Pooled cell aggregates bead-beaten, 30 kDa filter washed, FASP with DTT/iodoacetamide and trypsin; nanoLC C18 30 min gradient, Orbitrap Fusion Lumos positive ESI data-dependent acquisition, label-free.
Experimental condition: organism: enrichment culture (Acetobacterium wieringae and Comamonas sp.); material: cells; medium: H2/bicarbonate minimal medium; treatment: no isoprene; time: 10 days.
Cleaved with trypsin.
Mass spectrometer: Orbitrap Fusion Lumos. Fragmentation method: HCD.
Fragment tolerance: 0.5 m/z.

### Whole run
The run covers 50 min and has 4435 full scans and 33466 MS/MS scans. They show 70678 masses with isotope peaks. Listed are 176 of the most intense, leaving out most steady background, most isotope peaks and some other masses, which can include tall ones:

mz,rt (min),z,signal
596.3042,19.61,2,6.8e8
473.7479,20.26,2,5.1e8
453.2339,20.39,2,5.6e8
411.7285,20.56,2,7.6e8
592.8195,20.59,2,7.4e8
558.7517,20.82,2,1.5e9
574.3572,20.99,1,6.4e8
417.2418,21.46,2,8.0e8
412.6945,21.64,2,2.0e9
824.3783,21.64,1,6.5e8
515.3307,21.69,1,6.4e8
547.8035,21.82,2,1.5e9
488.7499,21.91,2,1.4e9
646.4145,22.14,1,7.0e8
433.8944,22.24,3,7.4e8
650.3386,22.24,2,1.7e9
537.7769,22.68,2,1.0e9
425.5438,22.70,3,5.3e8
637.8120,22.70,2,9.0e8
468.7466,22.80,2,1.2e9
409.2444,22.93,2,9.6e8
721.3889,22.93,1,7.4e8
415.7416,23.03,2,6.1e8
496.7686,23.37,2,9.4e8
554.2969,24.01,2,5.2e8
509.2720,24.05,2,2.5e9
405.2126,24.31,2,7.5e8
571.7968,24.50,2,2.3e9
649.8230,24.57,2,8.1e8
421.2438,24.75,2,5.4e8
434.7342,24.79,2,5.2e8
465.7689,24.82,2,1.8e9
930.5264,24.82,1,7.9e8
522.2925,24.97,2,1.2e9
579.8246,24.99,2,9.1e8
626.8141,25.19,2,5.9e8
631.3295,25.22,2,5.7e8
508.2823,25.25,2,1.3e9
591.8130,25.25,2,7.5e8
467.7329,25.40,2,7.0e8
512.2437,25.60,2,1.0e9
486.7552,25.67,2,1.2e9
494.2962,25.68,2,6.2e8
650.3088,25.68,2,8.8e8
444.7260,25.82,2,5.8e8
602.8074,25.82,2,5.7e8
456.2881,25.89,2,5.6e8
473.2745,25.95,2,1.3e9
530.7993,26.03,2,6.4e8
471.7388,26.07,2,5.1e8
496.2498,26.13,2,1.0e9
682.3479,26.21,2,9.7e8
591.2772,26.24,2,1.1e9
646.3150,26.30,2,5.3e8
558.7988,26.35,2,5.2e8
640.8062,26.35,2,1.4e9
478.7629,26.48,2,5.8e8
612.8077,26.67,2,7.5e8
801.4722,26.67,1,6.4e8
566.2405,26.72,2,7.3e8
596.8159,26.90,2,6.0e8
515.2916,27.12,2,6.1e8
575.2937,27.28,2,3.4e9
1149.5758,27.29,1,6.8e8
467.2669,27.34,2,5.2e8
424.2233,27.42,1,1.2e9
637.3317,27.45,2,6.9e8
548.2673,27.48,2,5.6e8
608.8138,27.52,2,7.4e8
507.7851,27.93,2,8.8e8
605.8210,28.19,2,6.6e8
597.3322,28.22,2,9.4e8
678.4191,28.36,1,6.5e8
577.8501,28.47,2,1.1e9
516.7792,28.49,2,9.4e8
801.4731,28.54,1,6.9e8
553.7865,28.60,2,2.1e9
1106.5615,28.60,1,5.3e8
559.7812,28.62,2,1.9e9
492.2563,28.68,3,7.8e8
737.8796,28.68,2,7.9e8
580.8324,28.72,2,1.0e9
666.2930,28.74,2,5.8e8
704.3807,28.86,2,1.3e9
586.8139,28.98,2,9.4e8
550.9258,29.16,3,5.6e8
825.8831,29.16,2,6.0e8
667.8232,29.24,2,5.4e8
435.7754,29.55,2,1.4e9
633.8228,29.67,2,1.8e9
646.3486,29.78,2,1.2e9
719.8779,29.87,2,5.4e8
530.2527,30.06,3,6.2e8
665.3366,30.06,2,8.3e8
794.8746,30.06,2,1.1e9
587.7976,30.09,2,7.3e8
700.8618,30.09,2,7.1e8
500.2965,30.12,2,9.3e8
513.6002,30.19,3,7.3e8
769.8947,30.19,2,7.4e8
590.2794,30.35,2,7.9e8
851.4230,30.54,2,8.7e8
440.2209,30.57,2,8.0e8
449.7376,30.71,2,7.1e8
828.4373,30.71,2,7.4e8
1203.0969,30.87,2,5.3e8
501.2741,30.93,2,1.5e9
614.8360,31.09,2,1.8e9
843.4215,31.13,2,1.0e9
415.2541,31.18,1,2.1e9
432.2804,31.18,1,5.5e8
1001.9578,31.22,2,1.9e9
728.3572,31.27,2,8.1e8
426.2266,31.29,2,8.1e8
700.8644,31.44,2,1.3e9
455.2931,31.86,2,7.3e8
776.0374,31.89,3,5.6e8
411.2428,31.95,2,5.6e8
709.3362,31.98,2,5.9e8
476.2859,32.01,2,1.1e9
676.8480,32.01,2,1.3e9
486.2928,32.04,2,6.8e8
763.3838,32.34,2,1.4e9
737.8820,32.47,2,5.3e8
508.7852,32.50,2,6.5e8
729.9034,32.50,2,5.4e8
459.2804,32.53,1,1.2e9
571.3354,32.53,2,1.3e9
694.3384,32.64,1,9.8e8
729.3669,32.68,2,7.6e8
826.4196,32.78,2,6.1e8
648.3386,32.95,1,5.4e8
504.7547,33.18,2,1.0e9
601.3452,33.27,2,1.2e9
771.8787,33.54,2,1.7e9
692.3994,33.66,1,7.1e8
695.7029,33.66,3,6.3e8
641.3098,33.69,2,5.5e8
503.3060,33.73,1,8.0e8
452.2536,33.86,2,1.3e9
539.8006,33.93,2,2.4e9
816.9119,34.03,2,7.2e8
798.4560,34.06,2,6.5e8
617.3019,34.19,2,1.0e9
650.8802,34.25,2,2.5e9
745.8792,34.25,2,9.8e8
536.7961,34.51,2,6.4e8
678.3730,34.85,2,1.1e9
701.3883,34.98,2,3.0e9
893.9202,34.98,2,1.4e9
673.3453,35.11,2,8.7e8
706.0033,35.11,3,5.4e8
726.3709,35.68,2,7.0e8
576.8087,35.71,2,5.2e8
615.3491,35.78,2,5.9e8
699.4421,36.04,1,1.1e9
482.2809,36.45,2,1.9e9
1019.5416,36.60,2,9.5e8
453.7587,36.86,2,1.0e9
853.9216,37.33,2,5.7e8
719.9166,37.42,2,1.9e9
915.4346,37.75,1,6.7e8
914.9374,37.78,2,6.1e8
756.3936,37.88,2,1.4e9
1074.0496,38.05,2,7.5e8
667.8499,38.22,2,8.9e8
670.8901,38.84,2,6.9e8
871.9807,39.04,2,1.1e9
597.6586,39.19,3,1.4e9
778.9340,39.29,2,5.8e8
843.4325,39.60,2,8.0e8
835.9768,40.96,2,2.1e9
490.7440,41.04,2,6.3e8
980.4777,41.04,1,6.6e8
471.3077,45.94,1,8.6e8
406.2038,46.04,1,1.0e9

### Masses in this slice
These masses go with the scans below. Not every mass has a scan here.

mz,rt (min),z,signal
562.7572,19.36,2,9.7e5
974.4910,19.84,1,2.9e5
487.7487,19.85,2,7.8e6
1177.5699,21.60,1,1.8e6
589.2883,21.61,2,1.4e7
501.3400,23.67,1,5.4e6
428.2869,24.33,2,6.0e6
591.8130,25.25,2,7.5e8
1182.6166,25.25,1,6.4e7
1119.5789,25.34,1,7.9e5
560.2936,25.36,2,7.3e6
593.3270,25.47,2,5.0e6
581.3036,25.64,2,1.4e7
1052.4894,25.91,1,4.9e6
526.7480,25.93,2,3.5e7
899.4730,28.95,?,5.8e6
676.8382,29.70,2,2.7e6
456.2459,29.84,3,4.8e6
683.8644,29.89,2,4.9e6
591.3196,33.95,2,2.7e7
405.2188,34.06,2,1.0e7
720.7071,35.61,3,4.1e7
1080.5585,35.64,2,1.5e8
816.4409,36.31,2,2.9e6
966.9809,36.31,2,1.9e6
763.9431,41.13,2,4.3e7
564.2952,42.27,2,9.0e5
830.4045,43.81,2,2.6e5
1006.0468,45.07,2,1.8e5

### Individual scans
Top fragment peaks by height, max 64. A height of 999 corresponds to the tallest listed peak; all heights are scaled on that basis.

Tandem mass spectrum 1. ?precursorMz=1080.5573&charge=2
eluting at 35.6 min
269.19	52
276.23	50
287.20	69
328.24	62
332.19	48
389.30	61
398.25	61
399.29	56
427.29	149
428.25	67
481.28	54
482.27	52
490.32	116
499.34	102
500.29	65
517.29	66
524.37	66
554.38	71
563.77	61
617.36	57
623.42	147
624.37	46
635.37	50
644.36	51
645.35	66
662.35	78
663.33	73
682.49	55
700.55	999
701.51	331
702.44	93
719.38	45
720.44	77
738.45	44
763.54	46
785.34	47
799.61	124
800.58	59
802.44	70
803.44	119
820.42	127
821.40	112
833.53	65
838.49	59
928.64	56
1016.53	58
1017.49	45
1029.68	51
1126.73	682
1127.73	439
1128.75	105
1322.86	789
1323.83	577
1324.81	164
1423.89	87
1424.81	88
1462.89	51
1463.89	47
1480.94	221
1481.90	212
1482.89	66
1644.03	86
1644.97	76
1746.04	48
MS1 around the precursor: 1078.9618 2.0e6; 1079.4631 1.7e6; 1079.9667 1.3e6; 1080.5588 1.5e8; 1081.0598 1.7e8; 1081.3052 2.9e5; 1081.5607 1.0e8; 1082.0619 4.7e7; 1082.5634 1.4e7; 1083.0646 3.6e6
Fragment ions: 276.23 y2+ +EK, 389.30 y3+ +I, 490.32 y4+ +T, 700.55 y6+ +PL, 799.61 y7+ +V, 928.64 y8+ +E, 1029.68 y9+ +T, 1126.73 y10+ +P, 1322.86 y12+ +PV, 1423.89 y13+ +T, 1480.94 y14+ +G, 1644.03 y15+ +Y, 287.20 b3+ +ANT, 517.29 b5+ +ET, 838.49 b8+ +YGT, 682.49 y6-H2O+, 1462.89 y14-H2O+, 269.19 b3-H2O+, 398.25 b4-H2O+, 499.34 b5-H2O+, 662.35 b6-H2O+, 719.38 b7-H2O+, 720.44 b7-NH3+, 820.42 b8-H2O+, 1016.53 b10-H2O+, 701.51 y6+ isotope, 800.58 y7+ isotope, 1127.73 y10+ isotope, 1323.83 y12+ isotope, 1424.81 y13+ isotope, 1481.90 y14+ isotope, 1644.97 y15+ isotope
Proposed peptide: ANTETYGTPVPTEVPLTIEK (99%)

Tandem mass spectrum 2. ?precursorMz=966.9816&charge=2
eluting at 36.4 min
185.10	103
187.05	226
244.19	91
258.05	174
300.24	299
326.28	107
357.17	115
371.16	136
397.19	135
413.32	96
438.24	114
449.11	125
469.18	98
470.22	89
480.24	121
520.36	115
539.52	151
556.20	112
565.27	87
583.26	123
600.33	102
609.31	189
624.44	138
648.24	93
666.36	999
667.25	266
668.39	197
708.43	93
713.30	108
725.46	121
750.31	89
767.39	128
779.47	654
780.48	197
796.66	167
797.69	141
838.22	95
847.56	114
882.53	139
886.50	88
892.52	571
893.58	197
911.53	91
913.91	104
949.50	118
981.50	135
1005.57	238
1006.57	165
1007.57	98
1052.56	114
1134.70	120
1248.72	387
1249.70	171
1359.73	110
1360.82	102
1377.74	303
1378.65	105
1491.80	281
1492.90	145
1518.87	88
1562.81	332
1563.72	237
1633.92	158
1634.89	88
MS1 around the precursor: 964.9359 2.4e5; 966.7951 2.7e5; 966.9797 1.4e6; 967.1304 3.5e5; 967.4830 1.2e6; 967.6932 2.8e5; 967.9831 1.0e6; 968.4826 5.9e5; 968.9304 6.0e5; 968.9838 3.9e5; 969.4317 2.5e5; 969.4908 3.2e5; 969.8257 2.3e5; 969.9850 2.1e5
Fragment ions: 480.24 y4+, 609.31 y5+ +E, 666.36 y6+ +G, 779.47 y7+ +I, 892.52 y8+ +I, 1005.57 y9+ +I, 1134.70 y10+ +E, 1248.72 y11+ +N, 1377.74 y12+ +E, 1491.80 y13+ +N, 1562.81 y14+ +A, 1633.92 y15+ +A, 187.05 b2+ +GE, 300.24 b3+ +L, 371.16 b4+ +A, 556.20 b6+ +AN, 1359.73 y12-H2O+, 780.48 y7+ isotope, 893.58 y8+ isotope, 1006.57 y9+ isotope, 1360.82 y12-H2O+ isotope, 1378.65 y12+ isotope, 1492.90 y13+ isotope, 1563.72 y14+ isotope, 1634.89 y15+ isotope
Proposed peptide: GELAANENEIIIGEDFAK (99%)

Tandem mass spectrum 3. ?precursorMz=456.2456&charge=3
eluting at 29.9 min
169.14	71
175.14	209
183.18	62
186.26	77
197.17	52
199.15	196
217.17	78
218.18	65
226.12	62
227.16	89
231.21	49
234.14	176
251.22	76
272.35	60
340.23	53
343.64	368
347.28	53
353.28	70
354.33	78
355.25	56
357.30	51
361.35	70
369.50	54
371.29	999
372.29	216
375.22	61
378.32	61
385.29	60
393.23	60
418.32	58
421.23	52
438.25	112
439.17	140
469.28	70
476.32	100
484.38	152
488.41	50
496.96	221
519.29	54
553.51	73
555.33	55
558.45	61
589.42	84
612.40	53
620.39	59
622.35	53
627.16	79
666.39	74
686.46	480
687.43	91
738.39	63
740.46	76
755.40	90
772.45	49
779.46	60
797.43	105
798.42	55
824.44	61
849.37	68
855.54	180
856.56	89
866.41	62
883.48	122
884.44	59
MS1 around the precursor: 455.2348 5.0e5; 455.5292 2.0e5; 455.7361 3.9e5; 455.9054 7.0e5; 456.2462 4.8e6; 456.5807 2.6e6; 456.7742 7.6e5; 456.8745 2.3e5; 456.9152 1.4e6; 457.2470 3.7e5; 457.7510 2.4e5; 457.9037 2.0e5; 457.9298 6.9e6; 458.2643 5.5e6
Fragment ions: 175.14 y1+ +R, 371.29 y3+ +PV, 484.38 y4+ +I, 612.40 y5+ +Q, 740.46 y6+ +Q, 855.54 y7+ +D, 496.96 y8++ +H, 553.51 y9++ +L, 375.22 b3+ +NFL, 755.40 b6+ +HDQ, 378.32 b6++, 883.48 b7+ +Q, 353.28 y3-H2O+, 234.14 a2+, 347.28 a3+, 372.29 y3+ isotope, 856.56 y7+ isotope, 884.44 b7+ isotope
Proposed peptide: NFLHDQQIPVR (99%)

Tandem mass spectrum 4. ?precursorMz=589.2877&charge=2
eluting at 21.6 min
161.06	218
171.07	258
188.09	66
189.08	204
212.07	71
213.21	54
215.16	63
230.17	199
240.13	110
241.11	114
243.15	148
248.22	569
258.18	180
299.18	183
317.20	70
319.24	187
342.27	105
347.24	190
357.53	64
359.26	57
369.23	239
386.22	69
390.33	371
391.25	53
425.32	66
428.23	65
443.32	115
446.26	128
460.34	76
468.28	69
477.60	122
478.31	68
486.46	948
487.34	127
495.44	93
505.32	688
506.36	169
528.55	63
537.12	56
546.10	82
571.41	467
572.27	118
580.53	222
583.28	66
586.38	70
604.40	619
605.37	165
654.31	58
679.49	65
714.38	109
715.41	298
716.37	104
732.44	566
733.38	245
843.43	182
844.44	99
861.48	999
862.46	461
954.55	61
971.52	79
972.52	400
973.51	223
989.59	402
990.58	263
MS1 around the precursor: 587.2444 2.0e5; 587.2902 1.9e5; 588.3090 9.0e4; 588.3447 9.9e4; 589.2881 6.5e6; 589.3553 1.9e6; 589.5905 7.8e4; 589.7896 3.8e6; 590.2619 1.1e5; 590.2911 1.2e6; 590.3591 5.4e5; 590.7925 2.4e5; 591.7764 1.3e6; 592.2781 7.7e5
Fragment ions: 248.22 y2+ +TK, 319.24 y3+ +A, 390.33 y4+ +A, 505.32 y5+ +D, 604.40 y6+ +V, 732.44 y7+ +Q, 861.48 y8+ +E, 989.59 y9+ +Q, 495.44 y9++, 546.10 y10++ +T, 189.08 b2+ +ST, 317.20 b3+ +Q, 446.26 b4+ +E, 230.17 y2-H2O+, 586.38 y6-H2O+, 714.38 y7-H2O+, 715.41 y7-NH3+, 843.43 y8-H2O+, 971.52 y9-H2O+, 972.52 y9-NH3+, 486.46 y9-H2O++, 171.07 b2-H2O+, 299.18 b3-H2O+, 428.23 b4-H2O+, 161.06 a2+, 580.53 p-H2O++, 391.25 y4+ isotope, 506.36 y5+ isotope, 605.37 y6+ isotope, 716.37 y7-NH3+ isotope, 733.38 y7+ isotope, 862.46 y8+ isotope, 973.51 y9-NH3+ isotope, 990.58 y9+ isotope
Proposed peptide: STQEQVDAATK (99%)

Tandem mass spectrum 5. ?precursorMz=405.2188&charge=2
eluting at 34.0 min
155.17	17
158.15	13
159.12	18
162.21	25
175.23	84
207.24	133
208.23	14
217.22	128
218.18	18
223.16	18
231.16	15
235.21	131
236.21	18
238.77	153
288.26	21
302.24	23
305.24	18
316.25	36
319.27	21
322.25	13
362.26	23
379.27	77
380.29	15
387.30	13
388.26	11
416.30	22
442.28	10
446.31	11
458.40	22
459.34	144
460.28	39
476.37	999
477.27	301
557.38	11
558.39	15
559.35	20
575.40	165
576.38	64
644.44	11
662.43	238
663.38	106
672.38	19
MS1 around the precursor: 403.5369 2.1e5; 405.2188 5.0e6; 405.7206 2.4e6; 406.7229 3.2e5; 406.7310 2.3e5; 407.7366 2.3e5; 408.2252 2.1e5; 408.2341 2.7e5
Fragment ions: 175.23 y1+ +R, 379.27 y3+ +GF, 476.37 y4+ +P, 238.77 y4++, 575.40 y5+ +V, 288.26 y5++, 662.43 y6+ +S, 235.21 b2+ +FS, 362.26 y3-NH3+, 458.40 y4-H2O+, 459.34 y4-NH3+, 217.22 b2-H2O+, 316.25 b3-H2O+, 207.24 a2+, 380.29 y3+ isotope, 477.27 y4+ isotope, 576.38 y5+ isotope, 663.38 y6+ isotope
Proposed peptide: FSVPGFR (99%)

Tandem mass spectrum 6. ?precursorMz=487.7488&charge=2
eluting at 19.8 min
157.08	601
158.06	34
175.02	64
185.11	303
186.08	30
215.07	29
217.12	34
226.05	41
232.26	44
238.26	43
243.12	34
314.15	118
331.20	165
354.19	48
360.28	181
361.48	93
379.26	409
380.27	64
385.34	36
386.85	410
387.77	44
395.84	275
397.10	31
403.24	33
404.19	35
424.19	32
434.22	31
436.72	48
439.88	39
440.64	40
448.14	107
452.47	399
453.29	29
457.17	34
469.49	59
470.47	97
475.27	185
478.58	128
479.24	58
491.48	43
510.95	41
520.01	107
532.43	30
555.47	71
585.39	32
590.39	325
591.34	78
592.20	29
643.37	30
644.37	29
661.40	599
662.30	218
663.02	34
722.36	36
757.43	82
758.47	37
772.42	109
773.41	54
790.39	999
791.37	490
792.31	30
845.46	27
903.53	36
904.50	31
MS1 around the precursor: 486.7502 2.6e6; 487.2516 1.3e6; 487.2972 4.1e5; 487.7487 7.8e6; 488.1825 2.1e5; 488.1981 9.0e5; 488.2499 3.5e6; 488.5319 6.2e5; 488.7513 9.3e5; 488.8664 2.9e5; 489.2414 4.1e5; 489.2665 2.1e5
Fragment ions: 232.26 y2+ +GR, 360.28 y3+ +K, 475.27 y4+ +D, 590.39 y5+ +D, 661.40 y6+ +A, 331.20 y6++, 790.39 y7+ +E, 395.84 y7++, 903.53 y8+ +L, 452.47 y8++, 185.11 b2+ +AL, 314.15 b3+ +E, 385.34 b4+ +A, 457.17 y4-H2O+, 643.37 y6-H2O+, 386.85 y7-H2O++, 157.08 a2+ or y1-H2O+, 772.42 y7-H2O+ or a8+, 478.58 p-H2O++, 591.34 y5+ isotope, 662.30 y6+ isotope, 791.37 y7+ isotope
Proposed peptide: ALEADDKGR (99%)

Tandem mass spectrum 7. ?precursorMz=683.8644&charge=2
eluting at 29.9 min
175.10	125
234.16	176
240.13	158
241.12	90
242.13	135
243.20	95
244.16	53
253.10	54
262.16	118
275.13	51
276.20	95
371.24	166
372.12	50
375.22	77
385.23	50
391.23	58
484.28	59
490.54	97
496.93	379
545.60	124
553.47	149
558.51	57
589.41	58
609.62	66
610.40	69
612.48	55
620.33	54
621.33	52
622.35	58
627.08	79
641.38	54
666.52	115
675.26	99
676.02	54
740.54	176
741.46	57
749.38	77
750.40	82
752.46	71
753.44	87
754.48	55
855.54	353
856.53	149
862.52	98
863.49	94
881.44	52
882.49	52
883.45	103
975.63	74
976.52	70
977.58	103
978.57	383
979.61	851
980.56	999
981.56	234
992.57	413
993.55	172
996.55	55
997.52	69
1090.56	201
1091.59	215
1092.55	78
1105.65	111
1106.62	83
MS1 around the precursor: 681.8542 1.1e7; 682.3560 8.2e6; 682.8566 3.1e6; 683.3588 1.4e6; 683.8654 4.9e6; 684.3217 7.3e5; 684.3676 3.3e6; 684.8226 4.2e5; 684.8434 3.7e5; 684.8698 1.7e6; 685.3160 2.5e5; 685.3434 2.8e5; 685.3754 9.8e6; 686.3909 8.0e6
The same neutral mass as scan 3, at another charge and at about the same time. Shared peaks include scan 3's b7+, y1+, y3+, y5+, y6+, y7+, y8++ and y9++.
Fragment ions: 175.10 y1+ +R, 371.24 y3+ +PV, 612.48 y5+ +QI, 740.54 y6+ +Q, 855.54 y7+ +D, 992.57 y8+ +H, 496.93 y8++, 1105.65 y9+ +L, 553.47 y9++, 627.08 y10++ +F, 262.16 b2+ +NF, 375.22 b3+ +L, 883.45 b7+, 996.55 b8+ +I, 975.63 y8-NH3+, 610.40 b5-NH3+, 978.57 b8-H2O+, 234.16 a2+, 372.12 y3+ isotope, 741.46 y6+ isotope, 856.53 y7+ isotope, 993.55 y8+ isotope, 1106.62 y9+ isotope
Proposed peptide: NFLHDQQIPVR (99%)

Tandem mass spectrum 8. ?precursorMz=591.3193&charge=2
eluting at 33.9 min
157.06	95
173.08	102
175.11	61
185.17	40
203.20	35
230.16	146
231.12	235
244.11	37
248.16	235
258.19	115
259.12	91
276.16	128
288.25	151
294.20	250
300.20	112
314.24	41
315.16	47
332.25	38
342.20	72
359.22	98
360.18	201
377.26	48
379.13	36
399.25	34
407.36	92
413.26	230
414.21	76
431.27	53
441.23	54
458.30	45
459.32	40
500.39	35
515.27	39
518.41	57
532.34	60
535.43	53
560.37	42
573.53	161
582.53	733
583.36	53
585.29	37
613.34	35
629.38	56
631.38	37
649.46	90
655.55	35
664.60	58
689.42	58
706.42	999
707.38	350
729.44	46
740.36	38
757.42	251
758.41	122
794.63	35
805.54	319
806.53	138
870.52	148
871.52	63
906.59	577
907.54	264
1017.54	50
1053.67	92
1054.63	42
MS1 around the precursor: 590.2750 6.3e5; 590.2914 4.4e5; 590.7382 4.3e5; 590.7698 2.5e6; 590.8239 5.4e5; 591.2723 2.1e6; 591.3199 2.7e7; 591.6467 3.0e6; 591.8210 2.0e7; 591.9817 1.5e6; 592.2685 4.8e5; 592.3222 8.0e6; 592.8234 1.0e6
Fragment ions: 294.20 y2+ +FK, 407.36 y3+ +I, 535.43 y4+ +Q, 649.46 y5+ +N, 706.42 y6+ +G, 805.54 y7+ +V, 906.59 y8+ +T, 1053.67 y9+ +F, 276.16 b2+ +QF, 377.26 b3+ +T, 631.38 y5-H2O+, 689.42 y6-NH3+, 258.19 b2-H2O+, 359.22 b3-H2O+, 360.18 b3-NH3+, 458.30 b4-H2O+, 515.27 b5-H2O+, 629.38 b6-H2O+, 757.42 b7-H2O+, 870.52 b8-H2O+, 1017.54 b9-H2O+, 248.16 a2+, 582.53 p-H2O++, 707.38 y6+ isotope, 806.53 y7+ isotope, 907.54 y8+ isotope, 1054.63 y9+ isotope
Proposed peptide: QFTVGNQIFK (99%)

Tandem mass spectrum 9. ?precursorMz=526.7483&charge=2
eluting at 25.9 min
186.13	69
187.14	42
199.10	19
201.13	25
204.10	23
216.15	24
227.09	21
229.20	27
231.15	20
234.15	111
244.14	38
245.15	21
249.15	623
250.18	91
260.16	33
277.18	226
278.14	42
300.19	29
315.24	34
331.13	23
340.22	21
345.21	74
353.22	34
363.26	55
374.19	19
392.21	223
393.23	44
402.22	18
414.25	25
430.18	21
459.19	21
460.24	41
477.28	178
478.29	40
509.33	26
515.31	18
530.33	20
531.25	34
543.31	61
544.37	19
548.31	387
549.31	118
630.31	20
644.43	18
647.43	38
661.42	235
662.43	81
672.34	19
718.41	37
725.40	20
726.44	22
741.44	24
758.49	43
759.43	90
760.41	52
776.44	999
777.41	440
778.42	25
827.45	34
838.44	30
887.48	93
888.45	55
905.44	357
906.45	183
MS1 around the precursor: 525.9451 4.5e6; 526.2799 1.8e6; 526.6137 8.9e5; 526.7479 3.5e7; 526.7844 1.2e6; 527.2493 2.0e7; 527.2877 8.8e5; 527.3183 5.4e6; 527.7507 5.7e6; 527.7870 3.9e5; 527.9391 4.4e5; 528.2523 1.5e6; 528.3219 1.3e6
Fragment ions: 234.15 y2+ +SK, 363.26 y3+ +E, 477.28 y4+ +N, 548.31 y5+ +A, 661.42 y6+ +L, 776.44 y7+ +D, 905.44 y8+ +E, 277.18 b2+ +FE, 392.21 b3+ +D, 906.45 b8+, 216.15 y2-H2O+, 345.21 y3-H2O+, 459.19 y4-H2O+, 460.24 y4-NH3+, 530.33 y5-H2O+, 531.25 y5-NH3+, 758.49 y7-H2O+, 759.43 y7-NH3+, 887.48 y8-H2O+, 374.19 b3-H2O+, 672.34 b6-H2O+, 249.15 a2+, 393.23 b3+ isotope, 478.29 y4+ isotope, 549.31 y5+ isotope, 662.43 y6+ isotope, 760.41 y7-NH3+ isotope, 777.41 y7+ isotope
Proposed peptide: FEDLANESK (99%)

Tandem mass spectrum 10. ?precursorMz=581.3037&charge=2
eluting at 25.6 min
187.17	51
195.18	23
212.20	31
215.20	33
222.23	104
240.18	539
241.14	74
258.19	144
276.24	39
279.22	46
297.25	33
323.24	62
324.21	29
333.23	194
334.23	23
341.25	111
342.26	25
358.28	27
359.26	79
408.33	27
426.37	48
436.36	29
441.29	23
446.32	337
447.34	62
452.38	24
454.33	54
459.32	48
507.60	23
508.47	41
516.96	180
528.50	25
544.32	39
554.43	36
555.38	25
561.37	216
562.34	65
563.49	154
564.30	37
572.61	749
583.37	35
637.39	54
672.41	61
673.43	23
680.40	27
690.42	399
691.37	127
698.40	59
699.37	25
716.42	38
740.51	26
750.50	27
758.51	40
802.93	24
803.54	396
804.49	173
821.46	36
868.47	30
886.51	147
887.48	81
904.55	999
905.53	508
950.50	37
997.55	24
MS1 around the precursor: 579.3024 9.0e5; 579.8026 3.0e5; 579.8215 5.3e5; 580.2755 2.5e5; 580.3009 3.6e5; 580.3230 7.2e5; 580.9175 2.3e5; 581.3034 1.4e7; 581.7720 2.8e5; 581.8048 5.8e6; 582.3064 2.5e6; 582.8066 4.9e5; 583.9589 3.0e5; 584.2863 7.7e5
Fragment ions: 276.24 y2+ +EK, 333.23 y3+ +G, 446.32 y4+ +L, 561.37 y5+ +D, 690.42 y6+ +E, 803.54 y7+ +L, 904.55 y8+ +T, 516.96 y9++ +K, 258.19 b2+ +EK, 359.26 b3+ +T, 716.42 b6+ +LED, 886.51 b8+ +LG, 544.32 y5-NH3+, 672.41 y6-H2O+, 240.18 b2-H2O+, 341.25 b3-H2O+, 454.33 b4-H2O+, 583.37 b5-H2O+, 698.40 b6-H2O+, 868.47 b8-H2O+, 997.55 b9-H2O+, 572.61 p-H2O++, 447.34 y4+ isotope, 562.34 y5+ isotope, 691.37 y6+ isotope, 804.49 y7+ isotope, 905.53 y8+ isotope
Proposed peptide: EKTLEDLGEK (99%)

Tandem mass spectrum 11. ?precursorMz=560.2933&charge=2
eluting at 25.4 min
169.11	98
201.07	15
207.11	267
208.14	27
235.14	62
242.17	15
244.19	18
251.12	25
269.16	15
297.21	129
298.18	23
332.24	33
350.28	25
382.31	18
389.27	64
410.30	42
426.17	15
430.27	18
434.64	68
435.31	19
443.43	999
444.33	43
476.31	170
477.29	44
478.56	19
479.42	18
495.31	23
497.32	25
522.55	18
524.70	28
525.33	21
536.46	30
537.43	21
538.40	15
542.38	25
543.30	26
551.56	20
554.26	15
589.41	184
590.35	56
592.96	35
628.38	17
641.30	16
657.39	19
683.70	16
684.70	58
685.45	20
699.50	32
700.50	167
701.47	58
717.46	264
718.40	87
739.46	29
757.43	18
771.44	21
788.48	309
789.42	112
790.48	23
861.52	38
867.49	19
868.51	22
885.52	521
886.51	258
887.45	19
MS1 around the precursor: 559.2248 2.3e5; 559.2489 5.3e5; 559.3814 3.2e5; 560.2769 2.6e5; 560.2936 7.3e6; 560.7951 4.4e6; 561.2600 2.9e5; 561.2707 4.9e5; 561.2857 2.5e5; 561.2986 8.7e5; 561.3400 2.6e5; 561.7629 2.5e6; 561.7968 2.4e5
Fragment ions: 389.27 y4+, 476.31 y5+ +S, 589.41 y6+ +L, 717.46 y7+ +Q, 788.48 y8+ +A, 885.52 y9+ +P, 443.43 y9++, 235.14 b2+ +AY, 699.50 y7-H2O+, 700.50 y7-NH3+, 868.51 y9-NH3+, 207.11 a2+, 477.29 y5+ isotope, 590.35 y6+ isotope, 701.47 y7-NH3+ isotope, 718.40 y7+ isotope, 789.42 y8+ isotope, 886.51 y9+ isotope
Proposed peptide: AYPAQLSGGQK (99%)

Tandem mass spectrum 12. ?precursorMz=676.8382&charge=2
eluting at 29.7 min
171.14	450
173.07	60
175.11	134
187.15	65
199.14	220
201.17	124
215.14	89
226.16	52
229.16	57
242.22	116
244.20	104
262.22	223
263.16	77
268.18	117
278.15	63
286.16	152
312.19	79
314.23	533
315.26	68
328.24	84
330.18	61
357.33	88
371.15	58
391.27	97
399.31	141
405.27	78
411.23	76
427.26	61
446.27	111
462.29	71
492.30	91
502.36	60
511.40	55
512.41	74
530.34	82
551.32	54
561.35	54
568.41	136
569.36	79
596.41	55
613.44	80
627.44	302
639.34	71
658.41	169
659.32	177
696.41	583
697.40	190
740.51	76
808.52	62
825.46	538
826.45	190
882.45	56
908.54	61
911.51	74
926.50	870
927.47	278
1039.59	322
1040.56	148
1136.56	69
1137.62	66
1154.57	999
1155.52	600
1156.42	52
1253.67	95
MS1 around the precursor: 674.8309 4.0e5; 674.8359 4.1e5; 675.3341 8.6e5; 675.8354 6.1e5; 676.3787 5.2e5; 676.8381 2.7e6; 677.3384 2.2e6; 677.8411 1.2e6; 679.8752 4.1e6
Fragment ions: 175.11 y1+ +R, 405.27 y3+ +TE, 568.41 y4+ +Y, 639.34 y5+ +A, 696.41 y6+ +G, 825.46 y7+ +E, 926.50 y8+ +T, 1039.59 y9+ +L, 1154.57 y10+ +D, 1253.67 y11+ +V, 627.44 y11++, 199.14 b2+ +VV, 314.23 b3+ +D, 427.26 b4+ +L, 551.32 y4-NH3+, 908.54 y8-H2O+, 1136.56 y10-H2O+, 171.14 a2+, 399.31 a4+, 286.16 a3+ or y2-H2O+, 697.40 y6+ isotope, 826.45 y7+ isotope, 927.47 y8+ isotope, 1040.56 y9+ isotope, 1155.52 y10+ isotope
Proposed peptide: VVDLTEGAYTER (99%)

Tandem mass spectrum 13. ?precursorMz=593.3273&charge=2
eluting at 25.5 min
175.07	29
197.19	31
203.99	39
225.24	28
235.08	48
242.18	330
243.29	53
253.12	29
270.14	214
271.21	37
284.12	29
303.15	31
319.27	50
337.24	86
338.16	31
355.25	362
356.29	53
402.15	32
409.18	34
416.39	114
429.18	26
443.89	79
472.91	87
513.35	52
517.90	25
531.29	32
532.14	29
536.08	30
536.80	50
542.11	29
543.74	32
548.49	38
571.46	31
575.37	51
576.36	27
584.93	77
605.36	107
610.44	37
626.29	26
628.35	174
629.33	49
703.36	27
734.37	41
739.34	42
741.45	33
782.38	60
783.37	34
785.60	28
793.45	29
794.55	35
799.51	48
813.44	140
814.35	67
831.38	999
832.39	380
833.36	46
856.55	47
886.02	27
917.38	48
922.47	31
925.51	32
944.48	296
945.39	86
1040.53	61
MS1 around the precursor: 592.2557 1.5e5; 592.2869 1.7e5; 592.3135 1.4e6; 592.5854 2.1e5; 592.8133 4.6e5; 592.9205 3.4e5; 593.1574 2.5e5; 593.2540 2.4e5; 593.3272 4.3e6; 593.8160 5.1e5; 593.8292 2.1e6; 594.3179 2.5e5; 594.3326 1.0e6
Fragment ions: 319.27 y3+ +N[+0.9840]GK, 605.36 y6+ +GTQ, 303.15 y6++, 734.37 y7+ +E, 831.38 y8+ +P, 416.39 y8++, 944.48 y9+ +I, 472.91 y9++, 536.80 y10++ +K, 242.18 b2+ +LK, 355.25 b3+ +I, 739.34 b7+, 429.18 y4-H2O+, 531.29 y5-NH3+, 813.44 y8-H2O+, 225.24 b2-NH3+, 337.24 b3-H2O+, 610.44 a6+, 356.29 b3+ isotope, 832.39 y8+ isotope, 945.39 y9+ isotope
Proposed peptide: LKIPEGTQN[+0.9840]GK (95%)

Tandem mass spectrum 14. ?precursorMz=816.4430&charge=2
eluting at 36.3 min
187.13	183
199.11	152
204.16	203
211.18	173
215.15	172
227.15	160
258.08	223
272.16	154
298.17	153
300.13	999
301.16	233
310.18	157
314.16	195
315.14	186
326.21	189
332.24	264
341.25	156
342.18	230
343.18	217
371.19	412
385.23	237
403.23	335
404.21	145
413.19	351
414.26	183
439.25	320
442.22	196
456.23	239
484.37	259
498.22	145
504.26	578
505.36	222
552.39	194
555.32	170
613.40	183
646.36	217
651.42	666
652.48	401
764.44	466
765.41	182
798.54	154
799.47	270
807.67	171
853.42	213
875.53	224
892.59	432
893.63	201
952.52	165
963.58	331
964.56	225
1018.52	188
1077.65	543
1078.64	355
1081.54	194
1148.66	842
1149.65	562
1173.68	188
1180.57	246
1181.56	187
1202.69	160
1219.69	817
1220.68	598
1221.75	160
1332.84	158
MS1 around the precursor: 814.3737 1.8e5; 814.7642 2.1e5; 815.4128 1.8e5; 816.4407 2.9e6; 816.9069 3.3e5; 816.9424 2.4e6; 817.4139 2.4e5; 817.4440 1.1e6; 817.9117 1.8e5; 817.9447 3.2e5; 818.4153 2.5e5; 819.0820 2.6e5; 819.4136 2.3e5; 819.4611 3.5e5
Fragment ions: 204.16 y2+ +GK, 332.24 y3+ +Q, 403.23 y4+ +A, 504.26 y5+ +T, 651.42 y6+ +F, 764.44 y7+ +I, 892.59 y8+ +Q, 963.58 y9+ +A, 1077.65 y10+ +N, 1148.66 y11+ +A, 1219.69 y12+ +A, 1332.84 y13+ +L, 187.13 b2+ +AD, 300.13 b3+ +L, 413.19 b4+ +L, 484.37 b5+ +A, 555.32 b6+ +A, 314.16 y3-H2O+, 875.53 y8-NH3+, 1202.69 y12-NH3+, 272.16 a3+, 456.23 a5+, 385.23 y4-H2O+ or a4+, 807.67 p-H2O++, 505.36 y5+ isotope, 765.41 y7+ isotope, 893.63 y8+ isotope, 1078.64 y10+ isotope, 1149.65 y11+ isotope, 1220.68 y12+ isotope
Proposed peptide: ADLLAANAQIFTAQGK (99%)

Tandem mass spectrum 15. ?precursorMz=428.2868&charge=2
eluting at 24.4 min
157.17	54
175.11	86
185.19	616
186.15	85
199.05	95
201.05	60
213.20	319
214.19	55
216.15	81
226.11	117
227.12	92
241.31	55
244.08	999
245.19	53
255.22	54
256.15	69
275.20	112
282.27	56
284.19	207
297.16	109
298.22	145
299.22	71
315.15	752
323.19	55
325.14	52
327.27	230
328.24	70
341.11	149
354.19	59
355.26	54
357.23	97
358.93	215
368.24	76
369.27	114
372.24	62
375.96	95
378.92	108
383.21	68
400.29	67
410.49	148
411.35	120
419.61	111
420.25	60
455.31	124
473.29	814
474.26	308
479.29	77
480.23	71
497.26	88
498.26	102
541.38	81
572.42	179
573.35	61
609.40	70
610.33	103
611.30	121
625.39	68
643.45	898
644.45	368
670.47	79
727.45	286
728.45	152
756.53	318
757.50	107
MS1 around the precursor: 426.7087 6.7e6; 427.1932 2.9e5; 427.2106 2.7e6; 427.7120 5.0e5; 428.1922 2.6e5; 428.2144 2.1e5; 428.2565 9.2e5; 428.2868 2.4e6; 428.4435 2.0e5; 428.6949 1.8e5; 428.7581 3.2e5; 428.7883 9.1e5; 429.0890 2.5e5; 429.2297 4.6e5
Fragment ions: 275.20 y2+ +KK, 473.29 y4+ +PT, 572.42 y5+ +V, 643.45 y6+ +A, 756.53 y7+ +L, 378.92 y7++, 213.20 b2+ +VL, 284.19 b3+ +A, 383.21 b4+ +V, 455.31 y4-H2O+, 625.39 y6-H2O+, 185.19 a2+, 256.15 a3+, 419.61 p-H2O++, 474.26 y4+ isotope, 573.35 y5+ isotope, 644.45 y6+ isotope, 757.50 y7+ isotope
Proposed peptide: VLAVPTKK (99%)

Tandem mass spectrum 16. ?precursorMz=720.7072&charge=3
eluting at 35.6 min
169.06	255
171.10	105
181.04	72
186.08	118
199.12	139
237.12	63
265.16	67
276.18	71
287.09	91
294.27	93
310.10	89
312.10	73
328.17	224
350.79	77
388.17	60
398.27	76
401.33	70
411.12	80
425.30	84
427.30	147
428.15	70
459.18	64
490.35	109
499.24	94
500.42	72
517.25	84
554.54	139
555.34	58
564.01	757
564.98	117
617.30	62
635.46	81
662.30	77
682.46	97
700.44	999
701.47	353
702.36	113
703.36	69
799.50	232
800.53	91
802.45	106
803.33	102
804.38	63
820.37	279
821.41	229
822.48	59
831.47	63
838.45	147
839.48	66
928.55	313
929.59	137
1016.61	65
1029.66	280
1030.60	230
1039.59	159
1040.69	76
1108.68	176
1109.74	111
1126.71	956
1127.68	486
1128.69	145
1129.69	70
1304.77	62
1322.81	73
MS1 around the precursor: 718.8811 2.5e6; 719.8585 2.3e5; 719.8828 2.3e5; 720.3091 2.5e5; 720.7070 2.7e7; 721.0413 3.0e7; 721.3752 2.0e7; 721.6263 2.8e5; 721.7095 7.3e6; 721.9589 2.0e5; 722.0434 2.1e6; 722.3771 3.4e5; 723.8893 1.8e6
Same neutral mass as scan 1, in a different charge state and at about the same time. Recurring here: scan 1's y2+, y4+, y6+, y7+, y8+, y9+, y10+ and y12+.
Fragment ions: 276.18 y2+ +EK, 490.35 y4+ +TI, 700.44 y6+ +PL, 350.79 y6++, 799.50 y7+ +V, 928.55 y8+ +E, 1029.66 y9+ +T, 1126.71 y10+ +P, 564.01 y10++, 1322.81 y12+ +PV, 186.08 b2+ +AN, 287.09 b3+ +T, 517.25 b5+ +ET, 838.45 b8+ +YGT, 682.46 y6-H2O+, 1108.68 y10-H2O+, 1304.77 y12-H2O+, 169.06 b2-NH3+, 398.27 b4-H2O+, 499.24 b5-H2O+, 662.30 b6-H2O+, 820.37 b8-H2O+, 388.17 a4+, 701.47 y6+ isotope, 800.53 y7+ isotope, 839.48 b8+ isotope, 929.59 y8+ isotope, 1030.60 y9+ isotope, 1109.74 y10-H2O+ isotope, 1127.68 y10+ isotope
Proposed peptide: ANTETYGTPVPTEVPLTIEK (99%)

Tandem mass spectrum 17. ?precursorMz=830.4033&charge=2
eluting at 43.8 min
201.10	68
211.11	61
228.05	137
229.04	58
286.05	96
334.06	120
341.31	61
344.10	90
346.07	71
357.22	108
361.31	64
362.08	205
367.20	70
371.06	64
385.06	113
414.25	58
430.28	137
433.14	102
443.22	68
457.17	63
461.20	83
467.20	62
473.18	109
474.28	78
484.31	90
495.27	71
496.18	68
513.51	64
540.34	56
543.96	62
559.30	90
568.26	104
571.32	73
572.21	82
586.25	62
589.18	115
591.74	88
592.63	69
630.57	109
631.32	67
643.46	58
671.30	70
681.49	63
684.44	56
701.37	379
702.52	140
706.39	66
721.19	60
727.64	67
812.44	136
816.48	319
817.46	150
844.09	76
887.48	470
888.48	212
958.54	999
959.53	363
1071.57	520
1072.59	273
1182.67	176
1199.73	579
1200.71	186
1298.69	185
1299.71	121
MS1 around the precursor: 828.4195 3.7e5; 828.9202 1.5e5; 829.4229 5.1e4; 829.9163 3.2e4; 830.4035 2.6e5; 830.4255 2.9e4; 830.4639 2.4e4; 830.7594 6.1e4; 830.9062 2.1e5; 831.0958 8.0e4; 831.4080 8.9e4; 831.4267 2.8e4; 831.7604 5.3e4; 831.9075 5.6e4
Fragment ions: 430.28 y4+, 559.30 y5+ +E, 630.57 y6+ +A, 701.37 y7+ +A, 816.48 y8+ +D, 887.48 y9+ +A, 958.54 y10+ +A, 1071.57 y11+ +I, 1199.73 y12+ +Q, 1298.69 y13+ +V, 362.08 b3+ +DN[+0.9840]M, 461.20 b4+ +V, 589.18 b5+ +Q, 341.31 y3-H2O+, 1182.67 y12-NH3+, 706.39 y14-H2O++, 344.10 b3-H2O+, 443.22 b4-H2O+, 571.32 b5-H2O+, 572.21 b5-NH3+, 334.06 a3+, 433.14 a4+, 702.52 y7+ isotope, 817.46 y8+ isotope, 888.48 y9+ isotope, 1072.59 y11+ isotope, 1200.71 y12+ isotope, 1299.71 y13+ isotope
Proposed peptide: DN[+0.9840]MVQIAADAAEAAIR (98%)

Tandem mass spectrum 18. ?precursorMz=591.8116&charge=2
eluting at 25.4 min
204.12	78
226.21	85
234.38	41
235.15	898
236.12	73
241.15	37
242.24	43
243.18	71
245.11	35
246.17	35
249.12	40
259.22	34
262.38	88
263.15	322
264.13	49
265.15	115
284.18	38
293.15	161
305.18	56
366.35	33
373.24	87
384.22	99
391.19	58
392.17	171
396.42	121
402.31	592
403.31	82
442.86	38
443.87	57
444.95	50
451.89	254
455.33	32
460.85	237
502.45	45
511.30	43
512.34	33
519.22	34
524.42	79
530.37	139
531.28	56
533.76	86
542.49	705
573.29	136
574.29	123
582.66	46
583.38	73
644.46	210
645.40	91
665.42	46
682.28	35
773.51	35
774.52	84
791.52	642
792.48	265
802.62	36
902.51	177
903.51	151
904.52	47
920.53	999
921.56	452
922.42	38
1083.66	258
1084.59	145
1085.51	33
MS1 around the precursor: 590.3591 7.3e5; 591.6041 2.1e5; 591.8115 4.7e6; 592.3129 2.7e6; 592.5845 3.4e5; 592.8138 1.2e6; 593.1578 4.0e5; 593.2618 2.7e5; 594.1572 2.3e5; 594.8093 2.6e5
Fragment ions: 204.12 y2+ +GK, 305.18 y3+ +T, 402.31 y4+ +P, 530.37 y5+ +K, 644.46 y6+ +N, 791.52 y7+ +F, 396.42 y7++, 920.53 y8+ +E, 460.85 y8++, 1083.66 y9+ +Y, 542.49 y9++, 263.15 b2+ +VY, 392.17 b3+ +E, 384.22 y4-H2O+, 773.51 y7-H2O+, 774.52 y7-NH3+, 902.51 y8-H2O+, 451.89 y8-H2O++, 245.11 b2-H2O+, 246.17 b2-NH3+, 235.15 a2+, 511.30 a4+, 403.31 y4+ isotope, 531.28 y5+ isotope, 645.40 y6+ isotope, 792.48 y7+ isotope, 921.56 y8+ isotope, 1084.59 y9+ isotope
Proposed peptide: VYEFNKPTGK (99%)

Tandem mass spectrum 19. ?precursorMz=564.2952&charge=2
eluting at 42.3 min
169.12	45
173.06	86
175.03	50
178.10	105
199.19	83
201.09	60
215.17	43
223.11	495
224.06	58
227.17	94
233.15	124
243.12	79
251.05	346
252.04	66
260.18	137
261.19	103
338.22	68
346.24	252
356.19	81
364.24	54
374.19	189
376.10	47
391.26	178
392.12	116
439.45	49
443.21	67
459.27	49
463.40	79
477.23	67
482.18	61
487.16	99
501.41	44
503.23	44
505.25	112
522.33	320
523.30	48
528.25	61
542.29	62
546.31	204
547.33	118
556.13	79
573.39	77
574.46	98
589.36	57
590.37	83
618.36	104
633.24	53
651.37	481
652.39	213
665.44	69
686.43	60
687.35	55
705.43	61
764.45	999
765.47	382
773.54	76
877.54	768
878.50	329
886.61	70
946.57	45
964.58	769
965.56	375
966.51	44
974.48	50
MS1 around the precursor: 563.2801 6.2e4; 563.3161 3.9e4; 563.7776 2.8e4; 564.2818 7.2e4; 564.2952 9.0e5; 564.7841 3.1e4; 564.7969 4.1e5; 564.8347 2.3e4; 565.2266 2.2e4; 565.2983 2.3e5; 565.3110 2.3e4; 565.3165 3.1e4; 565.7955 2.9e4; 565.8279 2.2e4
Fragment ions: 260.18 y2+ +LK, 391.26 y3+ +M, 522.33 y4+ +M, 651.37 y5+ +E, 764.45 y6+ +L, 877.54 y7+ +I, 439.45 y7++, 964.58 y8+ +S, 251.05 b2+ +YS, 364.24 b3+ +I, 477.23 b4+ +L, 243.12 y2-NH3+, 505.25 y4-NH3+, 946.57 y8-H2O+, 233.15 b2-H2O+, 346.24 b3-H2O+, 459.27 b4-H2O+, 223.11 a2+, 523.30 y4+ isotope, 652.39 y5+ isotope, 765.47 y6+ isotope, 878.50 y7+ isotope, 965.56 y8+ isotope
Proposed peptide: YSILEMMLK (99%)

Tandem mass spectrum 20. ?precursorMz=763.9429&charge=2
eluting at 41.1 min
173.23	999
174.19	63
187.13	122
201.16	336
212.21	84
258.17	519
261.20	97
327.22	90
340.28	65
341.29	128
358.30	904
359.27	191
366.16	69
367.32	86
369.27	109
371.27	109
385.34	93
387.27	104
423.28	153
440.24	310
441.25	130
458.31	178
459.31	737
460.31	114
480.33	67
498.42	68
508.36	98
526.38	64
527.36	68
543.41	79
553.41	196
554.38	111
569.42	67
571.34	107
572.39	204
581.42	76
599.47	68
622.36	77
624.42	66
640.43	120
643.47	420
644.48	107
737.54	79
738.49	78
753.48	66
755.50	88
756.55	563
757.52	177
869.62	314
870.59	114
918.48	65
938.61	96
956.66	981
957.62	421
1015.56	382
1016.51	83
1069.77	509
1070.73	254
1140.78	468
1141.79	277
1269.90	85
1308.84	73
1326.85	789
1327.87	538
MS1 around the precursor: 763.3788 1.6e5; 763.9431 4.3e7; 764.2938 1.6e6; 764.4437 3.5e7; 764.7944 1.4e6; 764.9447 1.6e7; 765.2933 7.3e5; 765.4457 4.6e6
Fragment ions: 261.20 y2+ +NK, 358.30 y3+ +P, 459.31 y4+ +T, 572.39 y5+ +L, 643.47 y6+ +A, 756.55 y7+ +L, 869.62 y8+ +I, 956.66 y9+ +S, 1069.77 y10+ +L, 1140.78 y11+ +A, 1269.90 y12+ +E, 1326.85 y13+ +G, 201.16 b2+ +SI, 258.17 b3+ +G, 387.27 b4+ +E, 458.31 b5+ +A, 571.34 b6+ +L, 340.28 y3-H2O+, 341.29 y3-NH3+, 938.61 y9-H2O+, 526.38 y10-H2O++, 1308.84 y13-H2O+, 369.27 b4-H2O+, 440.24 b5-H2O+, 553.41 b6-H2O+, 640.43 b7-H2O+, 753.48 b8-H2O+, 173.23 a2+, 543.41 a6+, 460.31 y4+ isotope, 644.48 y6+ isotope, 757.52 y7+ isotope, 870.59 y8+ isotope, 957.62 y9+ isotope, 1070.73 y10+ isotope, 1141.79 y11+ isotope, 1327.87 y13+ isotope
Proposed peptide: SIGEALSILALTPNK (99%)

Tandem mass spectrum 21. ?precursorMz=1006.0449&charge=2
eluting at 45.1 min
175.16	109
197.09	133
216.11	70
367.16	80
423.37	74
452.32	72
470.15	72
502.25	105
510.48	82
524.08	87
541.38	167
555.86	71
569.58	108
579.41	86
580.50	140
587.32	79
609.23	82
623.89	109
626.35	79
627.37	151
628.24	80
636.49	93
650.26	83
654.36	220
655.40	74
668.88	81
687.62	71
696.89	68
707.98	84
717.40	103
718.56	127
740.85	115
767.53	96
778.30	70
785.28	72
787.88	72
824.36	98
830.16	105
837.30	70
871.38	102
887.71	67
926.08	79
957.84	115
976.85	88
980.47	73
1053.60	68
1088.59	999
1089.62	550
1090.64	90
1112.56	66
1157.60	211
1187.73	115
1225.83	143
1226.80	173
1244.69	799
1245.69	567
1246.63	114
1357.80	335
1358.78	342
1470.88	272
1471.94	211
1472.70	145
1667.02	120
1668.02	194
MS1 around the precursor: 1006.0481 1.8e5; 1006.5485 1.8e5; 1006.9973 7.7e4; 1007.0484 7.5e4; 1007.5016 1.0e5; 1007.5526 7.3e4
Fragment ions: 175.16 y1+ +R, 502.25 y4+ +LVD, 1088.59 y9+, 1187.73 y10+ +V, 1244.69 y11+ +G, 1357.80 y12+ +L, 1470.88 y13+ +L, 1667.02 y15+ +PV, 216.11 b3+ +SGA, 541.38 b6+ +EPV, 654.36 b7+ +L, 767.53 b8+ +L, 824.36 b9+ +G, 636.49 b7-H2O+, 626.35 a7+, 655.40 b7+ isotope, 1089.62 y9+ isotope, 1245.69 y11+ isotope, 1358.78 y12+ isotope, 1471.94 y13+ isotope
Proposed peptide: SGAEPVLLGVPNFVELVDR (99%)

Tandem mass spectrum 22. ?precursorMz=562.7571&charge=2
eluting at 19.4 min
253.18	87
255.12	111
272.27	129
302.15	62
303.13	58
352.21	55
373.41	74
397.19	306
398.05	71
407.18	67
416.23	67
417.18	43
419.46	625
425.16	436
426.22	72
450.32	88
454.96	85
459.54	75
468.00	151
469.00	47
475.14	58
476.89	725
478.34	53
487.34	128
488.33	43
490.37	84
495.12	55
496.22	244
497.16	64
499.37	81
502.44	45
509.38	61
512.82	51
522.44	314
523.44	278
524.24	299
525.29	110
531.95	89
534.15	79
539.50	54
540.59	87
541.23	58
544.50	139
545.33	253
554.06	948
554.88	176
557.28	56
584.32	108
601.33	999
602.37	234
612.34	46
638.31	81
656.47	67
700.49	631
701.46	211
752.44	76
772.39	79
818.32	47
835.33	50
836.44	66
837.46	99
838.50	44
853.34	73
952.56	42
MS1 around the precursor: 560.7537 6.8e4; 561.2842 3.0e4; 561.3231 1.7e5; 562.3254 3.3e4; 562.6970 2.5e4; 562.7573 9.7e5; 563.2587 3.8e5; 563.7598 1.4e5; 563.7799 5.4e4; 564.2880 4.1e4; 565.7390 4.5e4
Fragment ions: 272.27 y2+ +PR, 487.34 y4+ +NT, 601.33 y5+ +N, 700.49 y6+ +V, 837.46 y7+ +H, 419.46 y7++, 952.56 y8+ +D, 476.89 y8++, 425.16 b4+, 524.24 b5+ +V, 638.31 b6+ +N, 752.44 b7+ +N, 853.34 b8+ +T, 255.12 y2-NH3+, 584.32 y5-NH3+, 407.18 b4-H2O+, 835.33 b8-H2O+, 836.44 b8-NH3+, 397.19 a4+, 496.22 a5+, 554.06 p-H2O++, 426.22 b4+ isotope, 488.33 y4+ isotope, 525.29 b5+ isotope, 602.37 y5+ isotope, 701.46 y6+ isotope, 838.50 y7+ isotope
Proposed peptide: GDDHVNNTPR (99%)

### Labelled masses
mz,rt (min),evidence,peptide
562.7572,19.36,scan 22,GDDHVNNTPR
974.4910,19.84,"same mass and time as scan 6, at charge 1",ALEADDKGR
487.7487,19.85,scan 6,ALEADDKGR
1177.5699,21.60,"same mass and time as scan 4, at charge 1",STQEQVDAATK
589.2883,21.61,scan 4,STQEQVDAATK
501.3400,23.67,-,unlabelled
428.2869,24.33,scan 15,VLAVPTKK
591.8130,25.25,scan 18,VYEFNKPTGK
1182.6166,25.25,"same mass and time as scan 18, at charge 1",VYEFNKPTGK
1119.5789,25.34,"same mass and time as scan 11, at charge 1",AYPAQLSGGQK
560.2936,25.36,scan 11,AYPAQLSGGQK
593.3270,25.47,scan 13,LKIPEGTQN[+0.9840]GK
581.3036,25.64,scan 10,EKTLEDLGEK
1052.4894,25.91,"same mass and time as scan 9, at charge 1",FEDLANESK
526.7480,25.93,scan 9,FEDLANESK
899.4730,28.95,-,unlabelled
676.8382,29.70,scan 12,VVDLTEGAYTER
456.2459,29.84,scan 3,NFLHDQQIPVR
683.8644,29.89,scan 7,NFLHDQQIPVR
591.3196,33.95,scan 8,QFTVGNQIFK
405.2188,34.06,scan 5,FSVPGFR
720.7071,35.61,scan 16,ANTETYGTPVPTEVPLTIEK
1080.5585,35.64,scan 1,ANTETYGTPVPTEVPLTIEK
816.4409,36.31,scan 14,ADLLAANAQIFTAQGK
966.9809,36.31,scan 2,GELAANENEIIIGEDFAK
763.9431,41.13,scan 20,SIGEALSILALTPNK
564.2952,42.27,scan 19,YSILEMMLK
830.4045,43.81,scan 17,DN[+0.9840]MVQIAADAAEAAIR
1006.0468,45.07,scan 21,SGAEPVLLGVPNFVELVDR